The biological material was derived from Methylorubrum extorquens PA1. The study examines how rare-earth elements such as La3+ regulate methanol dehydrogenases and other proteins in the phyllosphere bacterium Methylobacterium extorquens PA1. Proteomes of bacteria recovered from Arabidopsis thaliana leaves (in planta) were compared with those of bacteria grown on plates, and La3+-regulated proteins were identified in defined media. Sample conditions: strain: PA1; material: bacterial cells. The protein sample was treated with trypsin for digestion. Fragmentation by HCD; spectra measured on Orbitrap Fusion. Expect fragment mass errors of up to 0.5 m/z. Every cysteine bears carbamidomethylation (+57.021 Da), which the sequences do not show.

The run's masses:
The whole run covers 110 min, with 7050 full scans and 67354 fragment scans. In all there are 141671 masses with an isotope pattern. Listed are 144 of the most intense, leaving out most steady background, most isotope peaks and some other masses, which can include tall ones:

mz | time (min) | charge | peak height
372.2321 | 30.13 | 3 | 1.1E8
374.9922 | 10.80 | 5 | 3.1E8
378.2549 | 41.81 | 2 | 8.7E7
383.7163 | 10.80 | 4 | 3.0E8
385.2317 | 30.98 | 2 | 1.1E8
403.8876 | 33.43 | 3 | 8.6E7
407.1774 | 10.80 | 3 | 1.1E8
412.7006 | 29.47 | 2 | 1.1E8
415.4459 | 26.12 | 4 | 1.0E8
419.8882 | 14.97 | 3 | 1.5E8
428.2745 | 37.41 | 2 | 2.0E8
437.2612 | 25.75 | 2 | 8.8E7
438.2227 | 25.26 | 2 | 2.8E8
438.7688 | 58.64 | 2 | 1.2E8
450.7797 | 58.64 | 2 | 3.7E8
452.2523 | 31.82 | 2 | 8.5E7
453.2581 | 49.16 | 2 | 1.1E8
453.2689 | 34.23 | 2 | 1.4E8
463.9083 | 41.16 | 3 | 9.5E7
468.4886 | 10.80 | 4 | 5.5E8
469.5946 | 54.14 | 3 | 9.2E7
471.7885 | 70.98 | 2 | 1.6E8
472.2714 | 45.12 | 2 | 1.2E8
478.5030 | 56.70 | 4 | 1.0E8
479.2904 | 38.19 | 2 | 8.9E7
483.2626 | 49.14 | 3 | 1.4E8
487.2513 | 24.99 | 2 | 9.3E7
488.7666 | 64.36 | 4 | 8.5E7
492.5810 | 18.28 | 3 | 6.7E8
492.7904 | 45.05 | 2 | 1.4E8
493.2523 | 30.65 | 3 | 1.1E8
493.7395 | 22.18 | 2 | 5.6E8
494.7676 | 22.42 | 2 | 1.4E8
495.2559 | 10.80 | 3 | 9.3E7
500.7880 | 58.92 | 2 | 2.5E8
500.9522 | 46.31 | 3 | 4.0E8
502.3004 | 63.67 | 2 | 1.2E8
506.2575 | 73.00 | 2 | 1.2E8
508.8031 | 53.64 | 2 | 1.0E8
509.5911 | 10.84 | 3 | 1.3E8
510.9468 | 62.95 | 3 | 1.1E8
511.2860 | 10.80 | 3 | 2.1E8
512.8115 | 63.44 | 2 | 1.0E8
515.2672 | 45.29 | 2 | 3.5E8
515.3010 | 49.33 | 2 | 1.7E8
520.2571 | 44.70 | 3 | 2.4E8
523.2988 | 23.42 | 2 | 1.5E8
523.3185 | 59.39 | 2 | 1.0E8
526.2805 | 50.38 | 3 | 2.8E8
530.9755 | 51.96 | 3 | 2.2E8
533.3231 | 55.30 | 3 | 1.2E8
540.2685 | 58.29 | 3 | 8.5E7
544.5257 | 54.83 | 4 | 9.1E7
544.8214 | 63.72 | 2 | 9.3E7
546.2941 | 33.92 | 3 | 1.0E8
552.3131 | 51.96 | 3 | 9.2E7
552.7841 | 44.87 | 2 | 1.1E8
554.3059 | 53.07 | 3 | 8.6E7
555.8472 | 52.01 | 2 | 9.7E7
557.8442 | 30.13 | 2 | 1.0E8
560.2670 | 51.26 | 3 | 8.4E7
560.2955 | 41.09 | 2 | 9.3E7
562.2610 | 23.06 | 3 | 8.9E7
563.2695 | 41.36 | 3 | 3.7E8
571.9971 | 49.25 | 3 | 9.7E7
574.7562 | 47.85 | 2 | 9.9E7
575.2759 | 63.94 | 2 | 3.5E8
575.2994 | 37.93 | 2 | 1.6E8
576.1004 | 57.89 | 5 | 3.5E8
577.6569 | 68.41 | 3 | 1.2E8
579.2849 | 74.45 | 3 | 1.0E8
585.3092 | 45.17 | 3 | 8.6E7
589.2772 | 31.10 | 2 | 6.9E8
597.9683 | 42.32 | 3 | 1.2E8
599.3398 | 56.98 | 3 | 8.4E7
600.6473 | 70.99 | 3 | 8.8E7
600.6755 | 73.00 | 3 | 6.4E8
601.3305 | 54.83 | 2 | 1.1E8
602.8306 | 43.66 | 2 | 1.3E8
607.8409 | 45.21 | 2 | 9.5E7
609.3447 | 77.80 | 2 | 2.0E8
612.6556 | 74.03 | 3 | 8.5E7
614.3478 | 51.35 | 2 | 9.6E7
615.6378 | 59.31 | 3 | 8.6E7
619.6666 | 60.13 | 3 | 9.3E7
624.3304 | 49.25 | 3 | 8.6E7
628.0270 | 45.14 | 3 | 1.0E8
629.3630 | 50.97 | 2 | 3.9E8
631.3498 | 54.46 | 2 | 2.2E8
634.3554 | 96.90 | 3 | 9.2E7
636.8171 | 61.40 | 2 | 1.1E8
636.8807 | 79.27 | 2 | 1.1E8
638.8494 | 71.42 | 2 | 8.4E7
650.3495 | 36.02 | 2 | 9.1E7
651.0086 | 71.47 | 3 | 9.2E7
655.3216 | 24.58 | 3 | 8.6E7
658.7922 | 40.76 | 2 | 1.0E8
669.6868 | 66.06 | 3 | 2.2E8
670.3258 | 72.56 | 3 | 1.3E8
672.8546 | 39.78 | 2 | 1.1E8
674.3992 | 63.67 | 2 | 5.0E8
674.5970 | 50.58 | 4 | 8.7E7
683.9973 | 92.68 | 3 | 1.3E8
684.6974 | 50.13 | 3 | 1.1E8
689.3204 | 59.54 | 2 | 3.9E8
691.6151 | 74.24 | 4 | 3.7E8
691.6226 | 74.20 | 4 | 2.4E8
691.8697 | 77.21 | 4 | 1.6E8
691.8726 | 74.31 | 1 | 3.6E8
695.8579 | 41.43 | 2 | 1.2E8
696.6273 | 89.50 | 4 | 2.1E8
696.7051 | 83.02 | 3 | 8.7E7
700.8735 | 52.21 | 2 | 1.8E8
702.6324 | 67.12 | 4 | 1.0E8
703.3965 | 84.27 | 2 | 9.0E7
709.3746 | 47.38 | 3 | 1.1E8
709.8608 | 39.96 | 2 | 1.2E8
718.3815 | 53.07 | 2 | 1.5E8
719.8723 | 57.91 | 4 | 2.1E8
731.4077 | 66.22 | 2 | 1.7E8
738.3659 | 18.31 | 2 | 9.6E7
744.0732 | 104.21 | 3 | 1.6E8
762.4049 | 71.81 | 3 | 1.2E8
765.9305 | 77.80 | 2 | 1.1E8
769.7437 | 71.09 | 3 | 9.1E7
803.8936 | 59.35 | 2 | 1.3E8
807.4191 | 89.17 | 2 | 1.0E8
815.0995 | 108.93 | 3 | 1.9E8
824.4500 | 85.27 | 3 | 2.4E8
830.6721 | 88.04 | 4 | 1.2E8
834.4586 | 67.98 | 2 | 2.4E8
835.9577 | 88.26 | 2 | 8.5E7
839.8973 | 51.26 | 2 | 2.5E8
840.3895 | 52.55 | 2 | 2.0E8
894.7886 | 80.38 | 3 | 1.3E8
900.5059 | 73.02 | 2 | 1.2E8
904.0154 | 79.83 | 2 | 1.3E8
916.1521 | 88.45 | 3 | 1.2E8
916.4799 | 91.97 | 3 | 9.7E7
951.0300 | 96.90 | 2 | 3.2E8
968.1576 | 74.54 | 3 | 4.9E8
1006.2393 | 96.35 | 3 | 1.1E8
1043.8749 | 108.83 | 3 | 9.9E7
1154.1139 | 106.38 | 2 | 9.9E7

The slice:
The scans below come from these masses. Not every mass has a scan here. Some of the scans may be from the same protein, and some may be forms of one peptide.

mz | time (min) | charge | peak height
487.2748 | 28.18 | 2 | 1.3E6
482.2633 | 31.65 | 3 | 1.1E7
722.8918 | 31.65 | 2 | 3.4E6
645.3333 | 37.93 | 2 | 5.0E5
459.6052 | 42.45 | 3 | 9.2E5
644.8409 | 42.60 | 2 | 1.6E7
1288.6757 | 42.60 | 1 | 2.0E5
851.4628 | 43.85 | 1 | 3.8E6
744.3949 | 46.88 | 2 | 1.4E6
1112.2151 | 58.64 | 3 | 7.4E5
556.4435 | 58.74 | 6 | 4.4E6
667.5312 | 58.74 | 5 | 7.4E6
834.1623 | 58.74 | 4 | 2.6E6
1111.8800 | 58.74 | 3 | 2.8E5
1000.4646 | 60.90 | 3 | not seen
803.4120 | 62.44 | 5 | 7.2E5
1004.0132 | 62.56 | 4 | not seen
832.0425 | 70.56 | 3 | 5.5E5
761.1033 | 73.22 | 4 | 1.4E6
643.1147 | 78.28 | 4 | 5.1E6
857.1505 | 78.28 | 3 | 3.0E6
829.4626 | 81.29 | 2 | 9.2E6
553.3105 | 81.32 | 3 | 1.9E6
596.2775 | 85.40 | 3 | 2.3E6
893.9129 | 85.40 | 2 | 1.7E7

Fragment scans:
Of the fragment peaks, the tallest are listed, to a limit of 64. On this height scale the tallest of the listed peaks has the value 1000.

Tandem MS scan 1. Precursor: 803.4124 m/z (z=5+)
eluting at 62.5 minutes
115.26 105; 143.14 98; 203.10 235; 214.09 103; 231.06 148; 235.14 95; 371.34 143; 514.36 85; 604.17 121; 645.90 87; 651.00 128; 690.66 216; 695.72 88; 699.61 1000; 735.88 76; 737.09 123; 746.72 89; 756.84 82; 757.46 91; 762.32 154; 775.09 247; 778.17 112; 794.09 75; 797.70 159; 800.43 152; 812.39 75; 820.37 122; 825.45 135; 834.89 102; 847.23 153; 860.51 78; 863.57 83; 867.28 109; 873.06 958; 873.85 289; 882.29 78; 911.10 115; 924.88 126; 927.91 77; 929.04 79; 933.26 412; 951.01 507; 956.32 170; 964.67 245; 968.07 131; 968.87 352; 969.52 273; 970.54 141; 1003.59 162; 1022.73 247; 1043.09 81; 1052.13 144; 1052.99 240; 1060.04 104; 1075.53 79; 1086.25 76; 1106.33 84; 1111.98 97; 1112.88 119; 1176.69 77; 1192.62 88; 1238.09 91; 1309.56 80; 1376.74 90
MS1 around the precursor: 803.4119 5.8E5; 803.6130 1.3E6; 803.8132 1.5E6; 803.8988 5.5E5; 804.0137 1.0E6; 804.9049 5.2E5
Ion assignments:
ion	m/z
y(12) 2+	699.61
b(26) 3+	873.06
b(28) 3+	951.01
y(2)-NH3	231.06
b(22) 2+	1052.13
y(6) 2+	371.34
y(14) 2+	825.45
y(11) 2+	651.00
y(5) or b(14) 2+	604.17
y(28) 3+	1060.04
b(3)	214.09
b(2)	143.14
y(30) 3+	1111.98
y(32) 3+	1192.62
y(13) 2+	756.84
b(20)-H2O 2+	929.04
y(15) 2+	882.29
Putative IDs:
1. AAAAGPLKGVLGVTDRPNVSIDFNHDPHSSTFHLDQTK | 90%
Source protein: Glyceraldehyde-3-phosphate dehydrogenase (gapA, A0A1P8QU99, Methylorubrum extorquens)

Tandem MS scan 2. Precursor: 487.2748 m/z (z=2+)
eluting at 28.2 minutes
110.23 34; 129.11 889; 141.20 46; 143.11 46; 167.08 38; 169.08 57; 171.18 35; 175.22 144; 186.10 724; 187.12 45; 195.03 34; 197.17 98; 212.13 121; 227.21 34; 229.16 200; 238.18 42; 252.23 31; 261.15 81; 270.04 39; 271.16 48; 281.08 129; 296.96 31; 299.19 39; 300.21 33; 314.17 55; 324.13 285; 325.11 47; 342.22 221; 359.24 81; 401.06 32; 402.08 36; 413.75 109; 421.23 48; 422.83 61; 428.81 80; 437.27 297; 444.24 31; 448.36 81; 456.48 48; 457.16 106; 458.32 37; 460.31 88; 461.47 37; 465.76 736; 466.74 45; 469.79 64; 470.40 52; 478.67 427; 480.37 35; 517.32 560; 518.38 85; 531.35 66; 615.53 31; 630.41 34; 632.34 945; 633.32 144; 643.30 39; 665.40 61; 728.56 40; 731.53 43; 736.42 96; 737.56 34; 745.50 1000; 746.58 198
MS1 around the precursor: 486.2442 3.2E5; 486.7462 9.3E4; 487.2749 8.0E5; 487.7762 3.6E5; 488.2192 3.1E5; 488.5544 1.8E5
Ion assignments:
ion	m/z
y(7)	745.50
y(6)	632.34
y(5)	517.32
precursor-H2O 2+	478.67
y(8) 2+	437.27
b(3)-H2O	324.13
b(3)	342.22
b(2)	229.16
y(7) iso1	746.58
y(1)	175.22
y(6) iso1	633.32
b(2)-NH3	212.13
b(4)	457.16
y(4)	460.31
y(5) iso1	518.38
y(3)	359.24
a(3)	314.17
y(2)-NH3	271.16
b(4) iso1	458.32
y(4) iso1	461.47
Putative IDs:
1. [+43.0058]-GKLDGTAIR | 75%
Source protein: Glyceraldehyde-3-phosphate dehydrogenase (gapA, A0A1P8QU99, Methylorubrum extorquens), if the peptide is right

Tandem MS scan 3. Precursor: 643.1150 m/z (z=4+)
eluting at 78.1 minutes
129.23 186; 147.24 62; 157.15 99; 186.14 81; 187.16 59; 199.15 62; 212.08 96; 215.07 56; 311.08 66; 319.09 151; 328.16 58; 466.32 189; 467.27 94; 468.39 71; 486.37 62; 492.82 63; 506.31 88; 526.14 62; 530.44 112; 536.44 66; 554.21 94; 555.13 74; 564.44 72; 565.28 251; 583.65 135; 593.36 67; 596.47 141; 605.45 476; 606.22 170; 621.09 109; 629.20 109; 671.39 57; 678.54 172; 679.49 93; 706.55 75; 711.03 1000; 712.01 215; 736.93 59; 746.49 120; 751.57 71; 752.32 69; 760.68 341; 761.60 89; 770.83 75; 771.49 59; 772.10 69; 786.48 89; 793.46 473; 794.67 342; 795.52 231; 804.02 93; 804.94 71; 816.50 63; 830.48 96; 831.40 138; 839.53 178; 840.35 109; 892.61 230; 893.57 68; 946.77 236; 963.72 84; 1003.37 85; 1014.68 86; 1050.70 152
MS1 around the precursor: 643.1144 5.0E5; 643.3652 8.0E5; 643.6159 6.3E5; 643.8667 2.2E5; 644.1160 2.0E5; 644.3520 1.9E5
Ion assignments:
ion	m/z
b(14) 2+	711.03
b(12) 2+	605.45
y(7)	793.46
b(15) 2+	760.68
y(5)	565.28
b(19) 2+	946.77
y(8)	892.61
y(4)	466.32
y(1)-H2O	129.23
b(17) 2+	839.53
y(6)	678.54
y(10)	1050.70
y(3)	319.09
b(12)-H2O 2+	596.47
b(17)-H2O 2+	830.48
y(6) iso1	679.49
b(16) 2+	804.02
b(10) 2+	506.31
b(20) 2+	1003.37
y(9)	963.72
b(2)	186.14
y(8) iso1	893.57
y(1)	147.24
y(10) 2+	526.14
Putative IDs:
1. GKLDGTAIRVPTPNVSAVDLVFTAK | 99%
Source protein: Glyceraldehyde-3-phosphate dehydrogenase (gapA, A0A1P8QU99, Methylorubrum extorquens)

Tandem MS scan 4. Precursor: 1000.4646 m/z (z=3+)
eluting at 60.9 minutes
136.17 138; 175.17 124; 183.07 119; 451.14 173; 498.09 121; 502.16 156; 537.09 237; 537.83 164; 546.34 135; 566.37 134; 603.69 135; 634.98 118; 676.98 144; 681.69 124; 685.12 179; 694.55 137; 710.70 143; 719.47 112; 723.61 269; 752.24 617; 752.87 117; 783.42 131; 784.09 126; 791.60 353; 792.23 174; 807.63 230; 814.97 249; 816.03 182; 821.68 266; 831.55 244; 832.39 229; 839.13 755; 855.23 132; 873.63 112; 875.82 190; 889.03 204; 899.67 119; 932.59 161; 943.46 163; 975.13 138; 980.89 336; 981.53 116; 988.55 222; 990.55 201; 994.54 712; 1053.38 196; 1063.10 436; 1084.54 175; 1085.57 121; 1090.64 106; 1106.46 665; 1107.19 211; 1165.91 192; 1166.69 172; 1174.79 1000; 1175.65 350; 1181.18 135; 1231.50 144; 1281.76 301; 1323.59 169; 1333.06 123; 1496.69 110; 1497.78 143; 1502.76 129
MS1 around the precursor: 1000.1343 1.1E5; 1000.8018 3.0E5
Ion assignments:
ion	m/z
y(19) 2+	1174.79
precursor-H2O 3+	994.54
y(18) 2+	1106.46
y(12) 2+	752.24
y(17) 2+	1063.10
y(21) 2+	1281.76
y(20) 3+	821.68
y(6)	831.55
b(16)-H2O 2+ or y(22) 3+	889.03
y(3)	451.14
y(23) 3+	932.59
y(20) 2+	1231.50
b(13)	1497.78
imm(Y)	136.17
y(5)	694.55
y(4)	566.37
y(21) 3+	855.23
y(12)	1502.76
y(19) 3+	784.09
y(1)	175.17
y(22) 2+	1333.06
y(16) 2+ or y(24) 3+	981.53
y(14) 2+	873.63
y(8)	1090.64
Putative IDs:
1. GFMTTIHSYTN[+0.9840]DQPSLDQMHKDLYR | 70%
2. GFMTTIHSYTNDQPSLDQMHKDLYR via the M+1 peak | 10%
3. GFMTTIHSYTNDQ[+0.9840]PSLDQMHKDLYR | 10%
4. GFMTTIHSYTNDQPSLDQ[+0.9840]MHKDLYR | 5%
Source protein: Glyceraldehyde-3-phosphate dehydrogenase (gapA, A0A1P8QU99, Methylorubrum extorquens)

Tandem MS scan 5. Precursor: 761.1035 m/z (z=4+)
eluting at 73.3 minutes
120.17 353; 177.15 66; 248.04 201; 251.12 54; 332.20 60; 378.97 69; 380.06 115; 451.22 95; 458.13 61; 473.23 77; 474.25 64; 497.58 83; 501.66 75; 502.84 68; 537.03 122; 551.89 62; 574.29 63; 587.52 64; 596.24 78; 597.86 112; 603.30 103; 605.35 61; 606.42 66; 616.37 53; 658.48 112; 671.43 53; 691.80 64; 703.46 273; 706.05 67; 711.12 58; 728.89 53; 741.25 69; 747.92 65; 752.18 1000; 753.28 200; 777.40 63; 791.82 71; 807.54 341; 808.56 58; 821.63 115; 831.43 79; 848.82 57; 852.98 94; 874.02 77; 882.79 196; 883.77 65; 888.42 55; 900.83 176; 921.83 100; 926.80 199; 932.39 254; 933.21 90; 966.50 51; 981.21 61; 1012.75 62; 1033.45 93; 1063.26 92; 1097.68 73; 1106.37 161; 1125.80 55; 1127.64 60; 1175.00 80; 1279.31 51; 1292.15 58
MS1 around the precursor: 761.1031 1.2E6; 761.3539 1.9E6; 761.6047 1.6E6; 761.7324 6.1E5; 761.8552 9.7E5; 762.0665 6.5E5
Ion assignments:
ion	m/z
y(12) 2+	752.18
imm(F)	120.17
y(11) 2+	703.46
y(23) 3+	932.39
b(2)	248.04
y(18) 2+ or b(19) 2+	1106.37
y(9) 2+	603.30
y(15)-H2O 2+ or y(15)-NH3 2+	921.83
y(3)	451.22
y(19) 2+ or b(20) 2+	1175.00
b(3)	378.97
Putative IDs:
1. [+43.0058]-GFMTTIHSYTNDQPSLDQMHKDLYR | 35%
Source protein: Glyceraldehyde-3-phosphate dehydrogenase (gapA, A0A1P8QU99, Methylorubrum extorquens), if the peptide is right

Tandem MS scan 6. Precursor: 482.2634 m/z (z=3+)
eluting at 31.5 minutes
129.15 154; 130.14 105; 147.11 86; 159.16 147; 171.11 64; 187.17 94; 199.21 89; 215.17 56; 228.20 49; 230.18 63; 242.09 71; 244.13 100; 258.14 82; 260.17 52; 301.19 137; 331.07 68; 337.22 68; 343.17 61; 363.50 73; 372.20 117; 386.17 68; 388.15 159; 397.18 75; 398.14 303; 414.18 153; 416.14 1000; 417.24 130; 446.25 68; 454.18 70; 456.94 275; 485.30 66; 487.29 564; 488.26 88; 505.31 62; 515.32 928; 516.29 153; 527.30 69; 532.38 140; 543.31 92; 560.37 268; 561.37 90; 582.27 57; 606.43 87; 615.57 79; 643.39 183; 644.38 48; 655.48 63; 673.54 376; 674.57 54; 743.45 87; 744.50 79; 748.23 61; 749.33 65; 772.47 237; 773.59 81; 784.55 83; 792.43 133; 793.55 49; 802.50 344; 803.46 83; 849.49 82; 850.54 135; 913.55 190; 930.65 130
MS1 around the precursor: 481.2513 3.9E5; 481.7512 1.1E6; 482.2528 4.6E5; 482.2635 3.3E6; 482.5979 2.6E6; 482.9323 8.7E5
Ion assignments:
ion	m/z
b(4)	416.14
b(5) or y(9) 2+	515.32
y(6)	673.54
y(7)	802.50
y(8)-H2O 2+	456.94
y(5)	560.37
b(7)	772.47
y(8)-NH3	913.55
b(6)	643.39
a(1) or y(1)-H2O	129.15
a(3)	301.19
b(4) iso1	417.24
y(8)	930.65
y(5)-NH3	543.31
y(5) iso1	561.37
y(1)	147.11
y(7) iso1	803.46
b(5) 2+	258.14
b(7) iso1	773.59
y(6) 2+	337.22
y(4)	446.25
y(6)-H2O	655.48
y(6) iso1	674.57
y(2)	260.17
b(2)	228.20
b(6) iso1	644.38
Putative IDs:
1. RATSVQEINDAIK | 99%
Source protein: Glyceraldehyde-3-phosphate dehydrogenase (gapA, A0A1P8QU99, Methylorubrum extorquens)

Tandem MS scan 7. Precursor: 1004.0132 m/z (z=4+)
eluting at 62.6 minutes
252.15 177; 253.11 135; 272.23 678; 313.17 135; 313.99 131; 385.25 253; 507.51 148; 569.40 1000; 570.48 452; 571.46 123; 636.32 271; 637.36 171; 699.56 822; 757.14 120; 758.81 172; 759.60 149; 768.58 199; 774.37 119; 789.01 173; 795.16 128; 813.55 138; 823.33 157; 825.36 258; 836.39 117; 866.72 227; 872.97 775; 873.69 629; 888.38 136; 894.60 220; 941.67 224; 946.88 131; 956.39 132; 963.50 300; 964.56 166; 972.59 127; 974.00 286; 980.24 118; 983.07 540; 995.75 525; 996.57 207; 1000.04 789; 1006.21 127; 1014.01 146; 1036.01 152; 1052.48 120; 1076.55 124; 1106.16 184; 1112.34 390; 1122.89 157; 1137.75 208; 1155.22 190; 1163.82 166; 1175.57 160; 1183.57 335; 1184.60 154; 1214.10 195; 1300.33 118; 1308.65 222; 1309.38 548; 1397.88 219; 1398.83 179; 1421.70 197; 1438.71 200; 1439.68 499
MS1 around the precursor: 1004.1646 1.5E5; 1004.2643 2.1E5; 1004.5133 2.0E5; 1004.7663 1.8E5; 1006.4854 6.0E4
Same neutral mass as scan 1, at another charge and at about the same time. Recurring here: that scan's b(22) 2+, b(26) 3+, y(12) 2+, y(13) 2+, y(14) 2+ and y(30) 3+.
Ion assignments:
ion	m/z
y(12) 2+	699.56
b(26) 3+	872.97
y(30) 3+	1112.34
y(14) 2+	825.36
b(26) 2+	1308.65
b(19) 2+	894.60
y(12)	1397.88
y(12) iso1	1398.83
b(24) 3+	789.01
y(7)	888.38
y(9)	1076.55
y(13) 2+	757.14
b(22) 2+	1052.48
b(10)	836.39
Putative IDs:
1. AAAAGPLKGVLGVTDRPNVSIDFNHDPHSSTFHLDQTK | 90%
Source protein: Glyceraldehyde-3-phosphate dehydrogenase (gapA, A0A1P8QU99, Methylorubrum extorquens)

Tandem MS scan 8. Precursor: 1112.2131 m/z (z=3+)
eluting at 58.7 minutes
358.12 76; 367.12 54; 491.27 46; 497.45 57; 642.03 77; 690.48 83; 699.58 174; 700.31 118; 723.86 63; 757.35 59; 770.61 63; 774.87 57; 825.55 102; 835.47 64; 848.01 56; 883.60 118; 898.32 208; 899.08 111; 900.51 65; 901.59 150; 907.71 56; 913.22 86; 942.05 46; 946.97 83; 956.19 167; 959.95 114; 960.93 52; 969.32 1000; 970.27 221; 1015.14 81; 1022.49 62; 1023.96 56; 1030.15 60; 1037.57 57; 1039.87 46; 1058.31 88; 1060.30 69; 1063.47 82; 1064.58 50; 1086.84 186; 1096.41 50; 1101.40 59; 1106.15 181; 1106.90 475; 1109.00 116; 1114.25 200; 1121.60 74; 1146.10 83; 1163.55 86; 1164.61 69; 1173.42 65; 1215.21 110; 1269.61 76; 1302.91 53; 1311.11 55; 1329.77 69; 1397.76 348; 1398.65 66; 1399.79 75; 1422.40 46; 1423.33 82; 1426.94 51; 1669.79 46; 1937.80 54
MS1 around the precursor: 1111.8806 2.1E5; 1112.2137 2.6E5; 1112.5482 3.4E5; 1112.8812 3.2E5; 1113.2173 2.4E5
Relative to scan 7, the neutral mass is about 678.41 Da lighter. Recurring here: scan 7's y(12), y(12) 2+ and y(14) 2+. Shifted by that mass, divided by the ion's charge: scan 7's b(26) 2+ to 969.32 (b(18) 2+ here).
Ion assignments:
ion	m/z
b(18) 2+	969.32
y(12)	1397.76
y(19) 2+	1114.25
b(20) 2+	1086.84
y(12) 2+	699.58
y(16) 2+	956.19
b(23)-H2O 2+	1215.21
y(14) 2+	825.55
y(10)	1163.55
y(3)-H2O	358.12
y(28) 3+	1060.30
y(12) iso1	1398.65
b(18)	1937.80
y(4)	491.27
Putative IDs:
1. GVLGVTDRPNVSIDFN[+0.9840]HDPHSSTFHLDQTK | 55%
2. GVLGVTDRPNVSIDFNHDPHSSTFHLDQTK via the M+1 peak | 25%
Source protein: Glyceraldehyde-3-phosphate dehydrogenase (gapA, A0A1P8QU99, Methylorubrum extorquens), if the peptide is right

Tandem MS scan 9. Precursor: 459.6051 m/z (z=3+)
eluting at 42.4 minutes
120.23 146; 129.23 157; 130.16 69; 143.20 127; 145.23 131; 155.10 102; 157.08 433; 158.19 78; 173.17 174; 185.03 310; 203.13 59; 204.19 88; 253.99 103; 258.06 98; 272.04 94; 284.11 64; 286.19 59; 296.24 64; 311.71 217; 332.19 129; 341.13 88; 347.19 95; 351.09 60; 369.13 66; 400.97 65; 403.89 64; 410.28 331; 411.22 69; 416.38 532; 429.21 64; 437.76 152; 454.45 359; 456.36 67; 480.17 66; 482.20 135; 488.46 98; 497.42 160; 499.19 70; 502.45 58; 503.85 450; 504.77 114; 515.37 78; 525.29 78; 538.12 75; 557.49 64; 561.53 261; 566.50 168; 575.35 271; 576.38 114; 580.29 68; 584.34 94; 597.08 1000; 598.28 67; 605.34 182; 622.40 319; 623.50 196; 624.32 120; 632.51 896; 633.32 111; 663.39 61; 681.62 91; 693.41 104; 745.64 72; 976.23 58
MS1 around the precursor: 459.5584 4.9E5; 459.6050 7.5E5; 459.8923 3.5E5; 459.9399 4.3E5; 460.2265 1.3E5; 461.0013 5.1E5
Ion assignments:
ion	m/z
y(11) 2+	597.08
y(12) 2+	632.51
y(9) 2+	503.85
a(2) or y(1)-H2O	157.08
y(8) 2+	454.45
y(3)-H2O	410.28
y(5)	622.40
b(2)	185.03
y(10) 2+	561.53
y(5) 2+	311.71
y(5)-NH3	605.34
y(6)	693.41
y(6) 2+	347.19
y(2)	272.04
y(4)	525.29
y(7) 2+	403.89
b(6) 2+	286.19
Putative IDs:
1. IAADVTLAPPRPR | 99%
Source protein: ABC transporter (BK022_17900, A0A1S1P4S8, Methylorubrum extorquens)

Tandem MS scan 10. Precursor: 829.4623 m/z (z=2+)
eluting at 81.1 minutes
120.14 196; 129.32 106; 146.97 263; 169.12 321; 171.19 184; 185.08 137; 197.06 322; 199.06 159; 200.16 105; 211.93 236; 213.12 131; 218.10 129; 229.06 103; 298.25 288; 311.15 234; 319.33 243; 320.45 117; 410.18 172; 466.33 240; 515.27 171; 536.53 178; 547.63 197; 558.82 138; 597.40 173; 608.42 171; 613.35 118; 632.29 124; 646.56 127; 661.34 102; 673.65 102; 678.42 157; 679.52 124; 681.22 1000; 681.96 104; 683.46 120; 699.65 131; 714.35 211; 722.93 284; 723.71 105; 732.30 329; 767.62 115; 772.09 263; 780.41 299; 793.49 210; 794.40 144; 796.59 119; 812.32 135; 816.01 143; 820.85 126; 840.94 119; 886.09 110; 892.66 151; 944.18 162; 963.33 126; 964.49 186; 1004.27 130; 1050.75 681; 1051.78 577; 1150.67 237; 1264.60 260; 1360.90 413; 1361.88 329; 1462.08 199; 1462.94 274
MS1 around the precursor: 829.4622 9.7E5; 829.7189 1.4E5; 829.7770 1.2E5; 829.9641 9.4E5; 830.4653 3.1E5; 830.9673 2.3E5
Relative to scan 3, this peptide measures about 911.52 Da lighter. Recurring here: scan 3's y(1), y(3), y(4), y(7), y(8) and y(10).
Ion assignments:
ion	m/z
y(13) 2+	681.22
y(10)	1050.75
y(10) iso1	1051.78
y(13)	1360.90
y(13) iso1	1361.88
b(2)	197.06
a(2)	169.12
b(3)	298.25
y(1)	146.97
y(3)	319.33
y(4)	466.33
y(7)	793.49
y(14)	1462.08
imm(F)	120.14
b(6)	608.42
y(6) or b(7)-NH3	678.42
y(8)	892.66
y(2)	218.10
precursor-H2O 2+	820.85
Putative IDs:
1. VPTPNVSAVDLVFTAK | 99%
Source protein: Glyceraldehyde-3-phosphate dehydrogenase (gapA, A0A1P8QU99, Methylorubrum extorquens)

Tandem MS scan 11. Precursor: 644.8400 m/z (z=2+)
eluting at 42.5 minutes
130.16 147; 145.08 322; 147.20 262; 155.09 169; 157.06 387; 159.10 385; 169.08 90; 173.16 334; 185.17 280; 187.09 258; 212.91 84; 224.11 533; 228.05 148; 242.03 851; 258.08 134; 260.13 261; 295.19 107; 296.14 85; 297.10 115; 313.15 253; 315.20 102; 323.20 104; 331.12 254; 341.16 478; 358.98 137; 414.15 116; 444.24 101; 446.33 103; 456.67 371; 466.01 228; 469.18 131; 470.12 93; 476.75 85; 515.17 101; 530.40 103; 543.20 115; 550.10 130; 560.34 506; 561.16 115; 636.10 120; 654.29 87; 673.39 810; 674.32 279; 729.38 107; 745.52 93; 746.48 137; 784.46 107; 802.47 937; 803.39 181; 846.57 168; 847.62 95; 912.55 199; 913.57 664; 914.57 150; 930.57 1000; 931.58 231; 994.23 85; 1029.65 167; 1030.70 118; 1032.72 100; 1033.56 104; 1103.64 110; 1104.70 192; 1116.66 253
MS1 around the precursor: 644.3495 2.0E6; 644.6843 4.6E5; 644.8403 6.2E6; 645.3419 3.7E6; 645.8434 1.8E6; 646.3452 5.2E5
Relative to scan 6, this peptide measures about 156.10 Da lighter. The peaks in common include that scan's y(1), y(4), y(5), y(6), y(7) and y(8). Moved by the same mass: scan 6's b(4) to 260.13 (b(3) here).
Ion assignments:
ion	m/z
y(8)	930.57
y(7)	802.47
y(6)	673.39
y(5)	560.34
b(4)-H2O	341.16
b(2)	173.16
a(2)	145.08
y(6) iso1	674.32
y(1)	147.20
b(3)	260.13
y(3) or a(4)	331.12
y(10)	1116.66
y(8) iso1	931.58
y(8) 2+	466.01
y(8)-H2O	912.55
y(7) iso1	803.39
b(2)-H2O	155.09
y(9)	1029.65
y(1)-NH3	130.16
b(5)-H2O	469.18
precursor-H2O 2+	636.10
y(9) iso1	1030.70
y(5) iso1	561.16
b(7)	729.38
y(7)-H2O	784.46
y(4)	446.33
Putative IDs:
1. ATSVQEINDAIK | 99%
Source protein: Glyceraldehyde-3-phosphate dehydrogenase (gapA, A0A1P8QU99, Methylorubrum extorquens)

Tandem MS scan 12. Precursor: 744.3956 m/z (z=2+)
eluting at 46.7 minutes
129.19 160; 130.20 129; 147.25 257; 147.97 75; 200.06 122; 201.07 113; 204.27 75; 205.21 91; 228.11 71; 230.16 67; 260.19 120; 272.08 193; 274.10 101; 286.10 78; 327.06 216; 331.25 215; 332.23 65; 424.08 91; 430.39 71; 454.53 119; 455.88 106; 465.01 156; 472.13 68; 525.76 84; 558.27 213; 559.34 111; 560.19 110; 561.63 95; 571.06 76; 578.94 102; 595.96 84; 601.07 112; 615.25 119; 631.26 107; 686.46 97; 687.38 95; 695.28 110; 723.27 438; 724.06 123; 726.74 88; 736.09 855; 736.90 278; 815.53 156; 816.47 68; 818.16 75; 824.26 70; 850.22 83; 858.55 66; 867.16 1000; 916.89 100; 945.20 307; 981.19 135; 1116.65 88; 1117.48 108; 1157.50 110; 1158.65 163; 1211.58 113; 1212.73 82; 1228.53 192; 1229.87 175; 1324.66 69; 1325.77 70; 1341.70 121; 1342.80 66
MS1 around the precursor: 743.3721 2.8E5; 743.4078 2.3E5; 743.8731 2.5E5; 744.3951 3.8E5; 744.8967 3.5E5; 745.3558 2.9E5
Ion assignments: -
Putative IDs: no confident match

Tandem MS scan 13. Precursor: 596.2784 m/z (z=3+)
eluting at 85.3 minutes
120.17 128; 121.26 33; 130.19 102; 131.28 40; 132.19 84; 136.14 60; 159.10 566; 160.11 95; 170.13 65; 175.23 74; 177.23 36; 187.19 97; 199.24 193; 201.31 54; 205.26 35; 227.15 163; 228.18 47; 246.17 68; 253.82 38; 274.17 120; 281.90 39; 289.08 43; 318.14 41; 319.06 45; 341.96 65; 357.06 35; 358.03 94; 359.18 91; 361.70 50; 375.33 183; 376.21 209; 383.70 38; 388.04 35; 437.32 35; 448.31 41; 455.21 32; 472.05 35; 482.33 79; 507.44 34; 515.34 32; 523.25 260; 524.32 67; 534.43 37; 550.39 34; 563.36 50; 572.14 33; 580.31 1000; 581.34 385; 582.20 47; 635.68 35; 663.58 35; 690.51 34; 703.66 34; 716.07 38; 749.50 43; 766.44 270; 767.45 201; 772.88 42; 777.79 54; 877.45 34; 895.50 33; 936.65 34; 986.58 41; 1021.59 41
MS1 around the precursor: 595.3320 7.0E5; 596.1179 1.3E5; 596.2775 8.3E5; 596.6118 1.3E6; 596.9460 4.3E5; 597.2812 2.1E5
Ion assignments:
ion	m/z
y(5)	580.31
imm(W)	159.10
y(5) iso1	581.34
y(6)	766.44
y(4)	523.25
y(3)	376.21
a(2)	199.24
b(2)	227.15
imm(F)	120.17
b(4)-H2O	482.33
y(1)	175.23
y(4) iso1	524.32
imm(Y)	136.14
y(2)	289.08
y(7) 2+	448.31
b(8)	1021.59
y(6) 2+	383.70
y(7)-H2O	877.45
y(7)	895.50
Putative IDs:
1. ILSWYDNEWGFSNR | 99%
Source protein: Glyceraldehyde-3-phosphate dehydrogenase (gapA, A0A1P8QU99, Methylorubrum extorquens)

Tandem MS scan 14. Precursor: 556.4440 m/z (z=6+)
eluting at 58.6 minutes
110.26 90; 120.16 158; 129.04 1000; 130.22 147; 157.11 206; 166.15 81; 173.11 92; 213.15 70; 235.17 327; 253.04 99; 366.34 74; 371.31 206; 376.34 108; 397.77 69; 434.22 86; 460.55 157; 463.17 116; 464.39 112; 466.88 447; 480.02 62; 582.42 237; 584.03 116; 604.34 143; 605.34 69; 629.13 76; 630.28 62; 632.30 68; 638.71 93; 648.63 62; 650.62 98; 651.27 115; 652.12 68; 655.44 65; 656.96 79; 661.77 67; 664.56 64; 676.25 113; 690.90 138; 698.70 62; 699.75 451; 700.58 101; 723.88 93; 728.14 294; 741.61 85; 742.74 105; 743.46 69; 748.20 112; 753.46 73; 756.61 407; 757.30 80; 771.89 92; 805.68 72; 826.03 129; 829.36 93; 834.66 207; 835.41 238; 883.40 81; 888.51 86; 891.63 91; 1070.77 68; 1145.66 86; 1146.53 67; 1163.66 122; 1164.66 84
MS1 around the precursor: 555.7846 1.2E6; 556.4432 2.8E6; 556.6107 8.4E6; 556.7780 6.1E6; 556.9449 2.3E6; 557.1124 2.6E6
Compared with scan 7, this peptide measures about 679.40 Da lighter. Recurring here: scan 7's y(7) and y(12) 2+. Moved by the same mass: scan 7's b(10) to 157.11 (b(2) here).
Ion assignments:
ion	m/z
a(2) or y(1)-H2O	129.04
y(12) 2+	699.75
y(10) 2+	582.42
y(6) 2+	371.31
b(2)	157.11
imm(F)	120.16
y(5)	604.34
y(10)	1163.66
y(17) 3+	676.25
y(3)	376.34
imm(H)	110.26
y(10)-H2O	1145.66
y(7)	888.51
y(6)	741.61
y(10) iso1	1164.66
b(21) 3+	753.46
y(5) iso1	605.34
Putative IDs:
1. GVLGVTDRPNVSIDFNHDPHSSTFHLDQTK | 90%
Source protein: Glyceraldehyde-3-phosphate dehydrogenase (gapA, A0A1P8QU99, Methylorubrum extorquens)

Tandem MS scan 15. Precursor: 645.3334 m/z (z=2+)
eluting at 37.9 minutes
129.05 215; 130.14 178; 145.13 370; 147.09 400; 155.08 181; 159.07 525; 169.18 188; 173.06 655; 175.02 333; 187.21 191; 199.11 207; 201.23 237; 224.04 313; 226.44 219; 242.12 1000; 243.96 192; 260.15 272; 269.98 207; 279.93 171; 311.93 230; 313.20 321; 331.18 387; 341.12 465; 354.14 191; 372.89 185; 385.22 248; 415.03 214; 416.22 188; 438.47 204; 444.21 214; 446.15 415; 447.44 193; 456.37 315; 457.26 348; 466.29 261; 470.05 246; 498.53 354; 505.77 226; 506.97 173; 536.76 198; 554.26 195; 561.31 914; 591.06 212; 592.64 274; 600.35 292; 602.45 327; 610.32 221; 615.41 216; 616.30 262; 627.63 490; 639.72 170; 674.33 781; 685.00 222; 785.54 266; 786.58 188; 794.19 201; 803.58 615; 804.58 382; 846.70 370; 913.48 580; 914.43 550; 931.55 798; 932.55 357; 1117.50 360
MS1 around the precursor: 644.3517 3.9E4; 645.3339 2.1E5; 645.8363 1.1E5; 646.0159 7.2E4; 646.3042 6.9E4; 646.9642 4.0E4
Against scan 11, this peptide measures about 0.99 Da heavier. The peaks in common include scan 11's b(2), y(1), y(4) and y(8) 2+.
Ion assignments:
ion	m/z
b(3)-H2O or y(2)-H2O	242.12
y(5)	561.31
y(8)	931.55
y(6)	674.33
b(2)	173.06
y(7)	803.58
b(4)-H2O	341.12
y(4)	446.15
y(1)	147.09
y(3)	331.18
y(7) iso1	804.58
a(2)	145.13
y(10)	1117.50
y(8) iso1	932.55
y(3)-H2O	313.20
b(3) or y(2)	260.15
b(6)	616.30
y(8) 2+	466.29
y(1)-H2O	129.05
b(2)-H2O	155.08
Putative IDs:
1. ATSVQEIN[+0.9840]DAIK | 98%
Source protein: Glyceraldehyde-3-phosphate dehydrogenase (gapA, A0A1P8QU99, Methylorubrum extorquens)

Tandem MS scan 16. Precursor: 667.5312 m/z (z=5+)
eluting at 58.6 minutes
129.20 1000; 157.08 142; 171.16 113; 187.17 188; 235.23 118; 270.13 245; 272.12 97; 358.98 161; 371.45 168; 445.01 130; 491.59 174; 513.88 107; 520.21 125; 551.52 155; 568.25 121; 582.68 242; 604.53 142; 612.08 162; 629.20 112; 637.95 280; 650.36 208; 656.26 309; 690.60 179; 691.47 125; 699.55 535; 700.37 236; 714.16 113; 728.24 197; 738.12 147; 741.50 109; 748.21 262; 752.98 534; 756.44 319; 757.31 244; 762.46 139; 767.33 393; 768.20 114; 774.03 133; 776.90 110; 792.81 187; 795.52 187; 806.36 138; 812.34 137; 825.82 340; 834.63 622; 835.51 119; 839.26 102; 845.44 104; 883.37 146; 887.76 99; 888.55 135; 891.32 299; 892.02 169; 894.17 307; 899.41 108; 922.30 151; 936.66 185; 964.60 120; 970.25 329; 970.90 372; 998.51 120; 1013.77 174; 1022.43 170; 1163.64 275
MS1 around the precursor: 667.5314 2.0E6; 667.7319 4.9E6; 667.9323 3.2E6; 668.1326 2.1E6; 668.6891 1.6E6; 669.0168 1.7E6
The same neutral mass as scan 14, in a different charge state and at about the same time. Recurring here: scan 14's b(2), y(6), y(6) 2+, y(7), y(10) and y(12) 2+.
Ion assignments:
ion	m/z
a(2) or y(1)-H2O	129.20
y(12) 2+	699.55
y(14) 2+	825.82
y(25) 3+	970.25
y(16) 3+	637.95
y(10)	1163.64
b(3)	270.13
y(24) 3+	936.66
y(17) 2+	1013.77
y(27) 3+	1022.43
y(6) 2+	371.45
b(2)	157.08
y(7)	888.55
y(7) 2+	445.01
y(6)	741.50
Putative IDs:
1. GVLGVTDRPNVSIDFNHDPHSSTFHLDQTK | 99%
Source protein: Glyceraldehyde-3-phosphate dehydrogenase (gapA, A0A1P8QU99, Methylorubrum extorquens)

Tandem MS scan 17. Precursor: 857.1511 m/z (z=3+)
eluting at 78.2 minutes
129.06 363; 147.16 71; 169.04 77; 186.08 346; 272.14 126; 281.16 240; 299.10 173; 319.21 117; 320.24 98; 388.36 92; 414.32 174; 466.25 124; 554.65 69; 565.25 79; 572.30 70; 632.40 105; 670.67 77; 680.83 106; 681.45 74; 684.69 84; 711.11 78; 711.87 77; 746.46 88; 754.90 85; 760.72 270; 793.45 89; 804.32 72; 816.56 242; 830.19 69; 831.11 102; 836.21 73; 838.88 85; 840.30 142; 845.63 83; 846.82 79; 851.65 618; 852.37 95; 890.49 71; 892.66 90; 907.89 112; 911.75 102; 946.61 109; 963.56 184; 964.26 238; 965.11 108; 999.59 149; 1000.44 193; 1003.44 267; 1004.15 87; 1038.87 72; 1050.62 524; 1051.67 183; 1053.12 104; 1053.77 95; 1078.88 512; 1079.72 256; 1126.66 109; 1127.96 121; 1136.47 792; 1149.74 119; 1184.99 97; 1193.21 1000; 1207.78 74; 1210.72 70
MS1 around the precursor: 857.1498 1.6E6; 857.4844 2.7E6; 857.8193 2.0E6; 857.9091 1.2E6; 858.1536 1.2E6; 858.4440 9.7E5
The same neutral mass as scan 3, in a different charge state and at about the same time. Shared peaks include that scan's y(1), y(3), y(4), y(5), y(7), y(8), y(9) and y(10).
Ion assignments:
ion	m/z
y(22) 2+	1136.47
y(10)	1050.62
y(21) 2+	1078.88
y(1)-H2O	129.06
b(2)	186.08
b(15) 2+	760.72
b(20) 2+	1003.44
b(3)-H2O	281.16
y(18) 2+	964.26
y(9)	963.56
y(10) iso1	1051.67
b(4)	414.32
b(3)	299.10
y(19) 2+	999.59
y(4)	466.25
y(11)	1149.74
y(3)	319.21
y(17) 2+	907.89
b(19) 2+ or y(9)-NH3	946.61
y(13) 2+	680.83
y(12) 2+	632.40
y(8)	892.66
y(7)	793.45
y(5)	565.25
b(14) 2+	711.11
b(2)-NH3	169.04
y(1)	147.16
b(6)	572.30
Putative IDs:
1. GKLDGTAIRVPTPNVSAVDLVFTAK | 99%
Source protein: Glyceraldehyde-3-phosphate dehydrogenase (gapA, A0A1P8QU99, Methylorubrum extorquens)

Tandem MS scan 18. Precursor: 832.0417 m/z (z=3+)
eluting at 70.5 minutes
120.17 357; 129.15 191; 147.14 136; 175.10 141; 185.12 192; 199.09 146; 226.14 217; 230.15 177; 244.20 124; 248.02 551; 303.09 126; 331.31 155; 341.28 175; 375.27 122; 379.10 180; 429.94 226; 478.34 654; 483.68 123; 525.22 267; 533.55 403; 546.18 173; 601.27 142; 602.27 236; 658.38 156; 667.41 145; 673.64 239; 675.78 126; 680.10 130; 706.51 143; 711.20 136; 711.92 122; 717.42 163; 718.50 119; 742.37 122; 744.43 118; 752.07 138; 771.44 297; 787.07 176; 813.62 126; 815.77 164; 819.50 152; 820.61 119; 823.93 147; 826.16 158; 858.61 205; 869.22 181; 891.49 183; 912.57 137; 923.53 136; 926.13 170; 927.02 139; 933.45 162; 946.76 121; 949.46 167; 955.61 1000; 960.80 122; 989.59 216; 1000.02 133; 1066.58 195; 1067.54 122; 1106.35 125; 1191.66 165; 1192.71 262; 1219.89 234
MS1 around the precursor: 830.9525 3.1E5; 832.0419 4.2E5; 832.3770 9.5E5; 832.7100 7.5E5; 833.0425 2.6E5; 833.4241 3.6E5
Ion assignments:
ion	m/z
y(8)	955.61
y(8) 2+	478.34
b(2)	248.02
imm(F)	120.17
y(6)	771.44
y(4)-H2O	525.22
y(7) 2+	429.94
y(7)	858.61
y(9)-NH3	1066.58
y(1)-H2O	129.15
b(3)	379.10
b(2)-H2O	230.15
precursor-H2O 3+	826.16
y(5)	658.38
b(12) 2+	706.51
y(15) 3+	601.27
y(1)	147.14
b(19) 2+	1106.35
y(9)-NH3 iso1	1067.54
Putative IDs:
1. [+43.0058]-GFMTTIHSYTNDQPSLDQMHK | 35%
Source protein: Glyceraldehyde-3-phosphate dehydrogenase (gapA, A0A1P8QU99, Methylorubrum extorquens), if the peptide is right

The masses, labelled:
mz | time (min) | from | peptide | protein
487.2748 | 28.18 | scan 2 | [+43.0058]-GKLDGTAIR (uncertain) | gapA, if the peptide is right
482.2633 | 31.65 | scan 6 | RATSVQEINDAIK | gapA
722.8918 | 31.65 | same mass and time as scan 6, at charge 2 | RATSVQEINDAIK | gapA
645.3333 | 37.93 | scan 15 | ATSVQEIN[+0.9840]DAIK | gapA
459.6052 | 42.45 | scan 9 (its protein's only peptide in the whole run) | IAADVTLAPPRPR | ABC transporter (A0A1S1P4S8) (rests on one peptide)
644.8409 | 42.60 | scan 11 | ATSVQEINDAIK | gapA
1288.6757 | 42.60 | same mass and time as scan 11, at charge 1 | ATSVQEINDAIK | gapA
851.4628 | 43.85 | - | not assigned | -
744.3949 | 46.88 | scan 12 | not assigned | -
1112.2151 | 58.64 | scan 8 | GVLGVTDRPNVSIDFN[+0.9840]HDPHSSTFHLDQTK (uncertain) | gapA, if the peptide is right
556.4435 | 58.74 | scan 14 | GVLGVTDRPNVSIDFNHDPHSSTFHLDQTK | gapA
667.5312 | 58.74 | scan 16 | GVLGVTDRPNVSIDFNHDPHSSTFHLDQTK | gapA
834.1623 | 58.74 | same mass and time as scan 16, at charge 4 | GVLGVTDRPNVSIDFNHDPHSSTFHLDQTK | gapA
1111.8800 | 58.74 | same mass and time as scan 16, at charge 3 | GVLGVTDRPNVSIDFNHDPHSSTFHLDQTK | gapA
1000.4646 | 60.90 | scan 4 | GFMTTIHSYTN[+0.9840]DQPSLDQMHKDLYR (modification uncertain) | gapA
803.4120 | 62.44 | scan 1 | AAAAGPLKGVLGVTDRPNVSIDFNHDPHSSTFHLDQTK | gapA
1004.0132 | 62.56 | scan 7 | AAAAGPLKGVLGVTDRPNVSIDFNHDPHSSTFHLDQTK | gapA
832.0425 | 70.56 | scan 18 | [+43.0058]-GFMTTIHSYTNDQPSLDQMHK (only a guess) | gapA, if the peptide is right
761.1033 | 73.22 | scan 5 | [+43.0058]-GFMTTIHSYTNDQPSLDQMHKDLYR (only a guess) | gapA, if the peptide is right
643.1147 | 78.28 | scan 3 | GKLDGTAIRVPTPNVSAVDLVFTAK | gapA
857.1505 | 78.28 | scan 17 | GKLDGTAIRVPTPNVSAVDLVFTAK | gapA
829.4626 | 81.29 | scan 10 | VPTPNVSAVDLVFTAK | gapA
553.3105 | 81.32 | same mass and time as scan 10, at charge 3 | VPTPNVSAVDLVFTAK | gapA
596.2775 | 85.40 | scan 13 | ILSWYDNEWGFSNR | gapA
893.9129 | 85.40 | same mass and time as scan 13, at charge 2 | ILSWYDNEWGFSNR | gapA

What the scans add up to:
- Scans 1, 3, 4, 6, 7, 10, 11, 13, 14, 15, 16 and 17: 8 peptides of Glyceraldehyde-3-phosphate dehydrogenase (gapA, A0A1P8QU99, Methylorubrum extorquens). These scans cover residues 174-198, 226-301 and 310-323 of its 335 residues. Scans 2, 5, 8 and 18 may belong here too.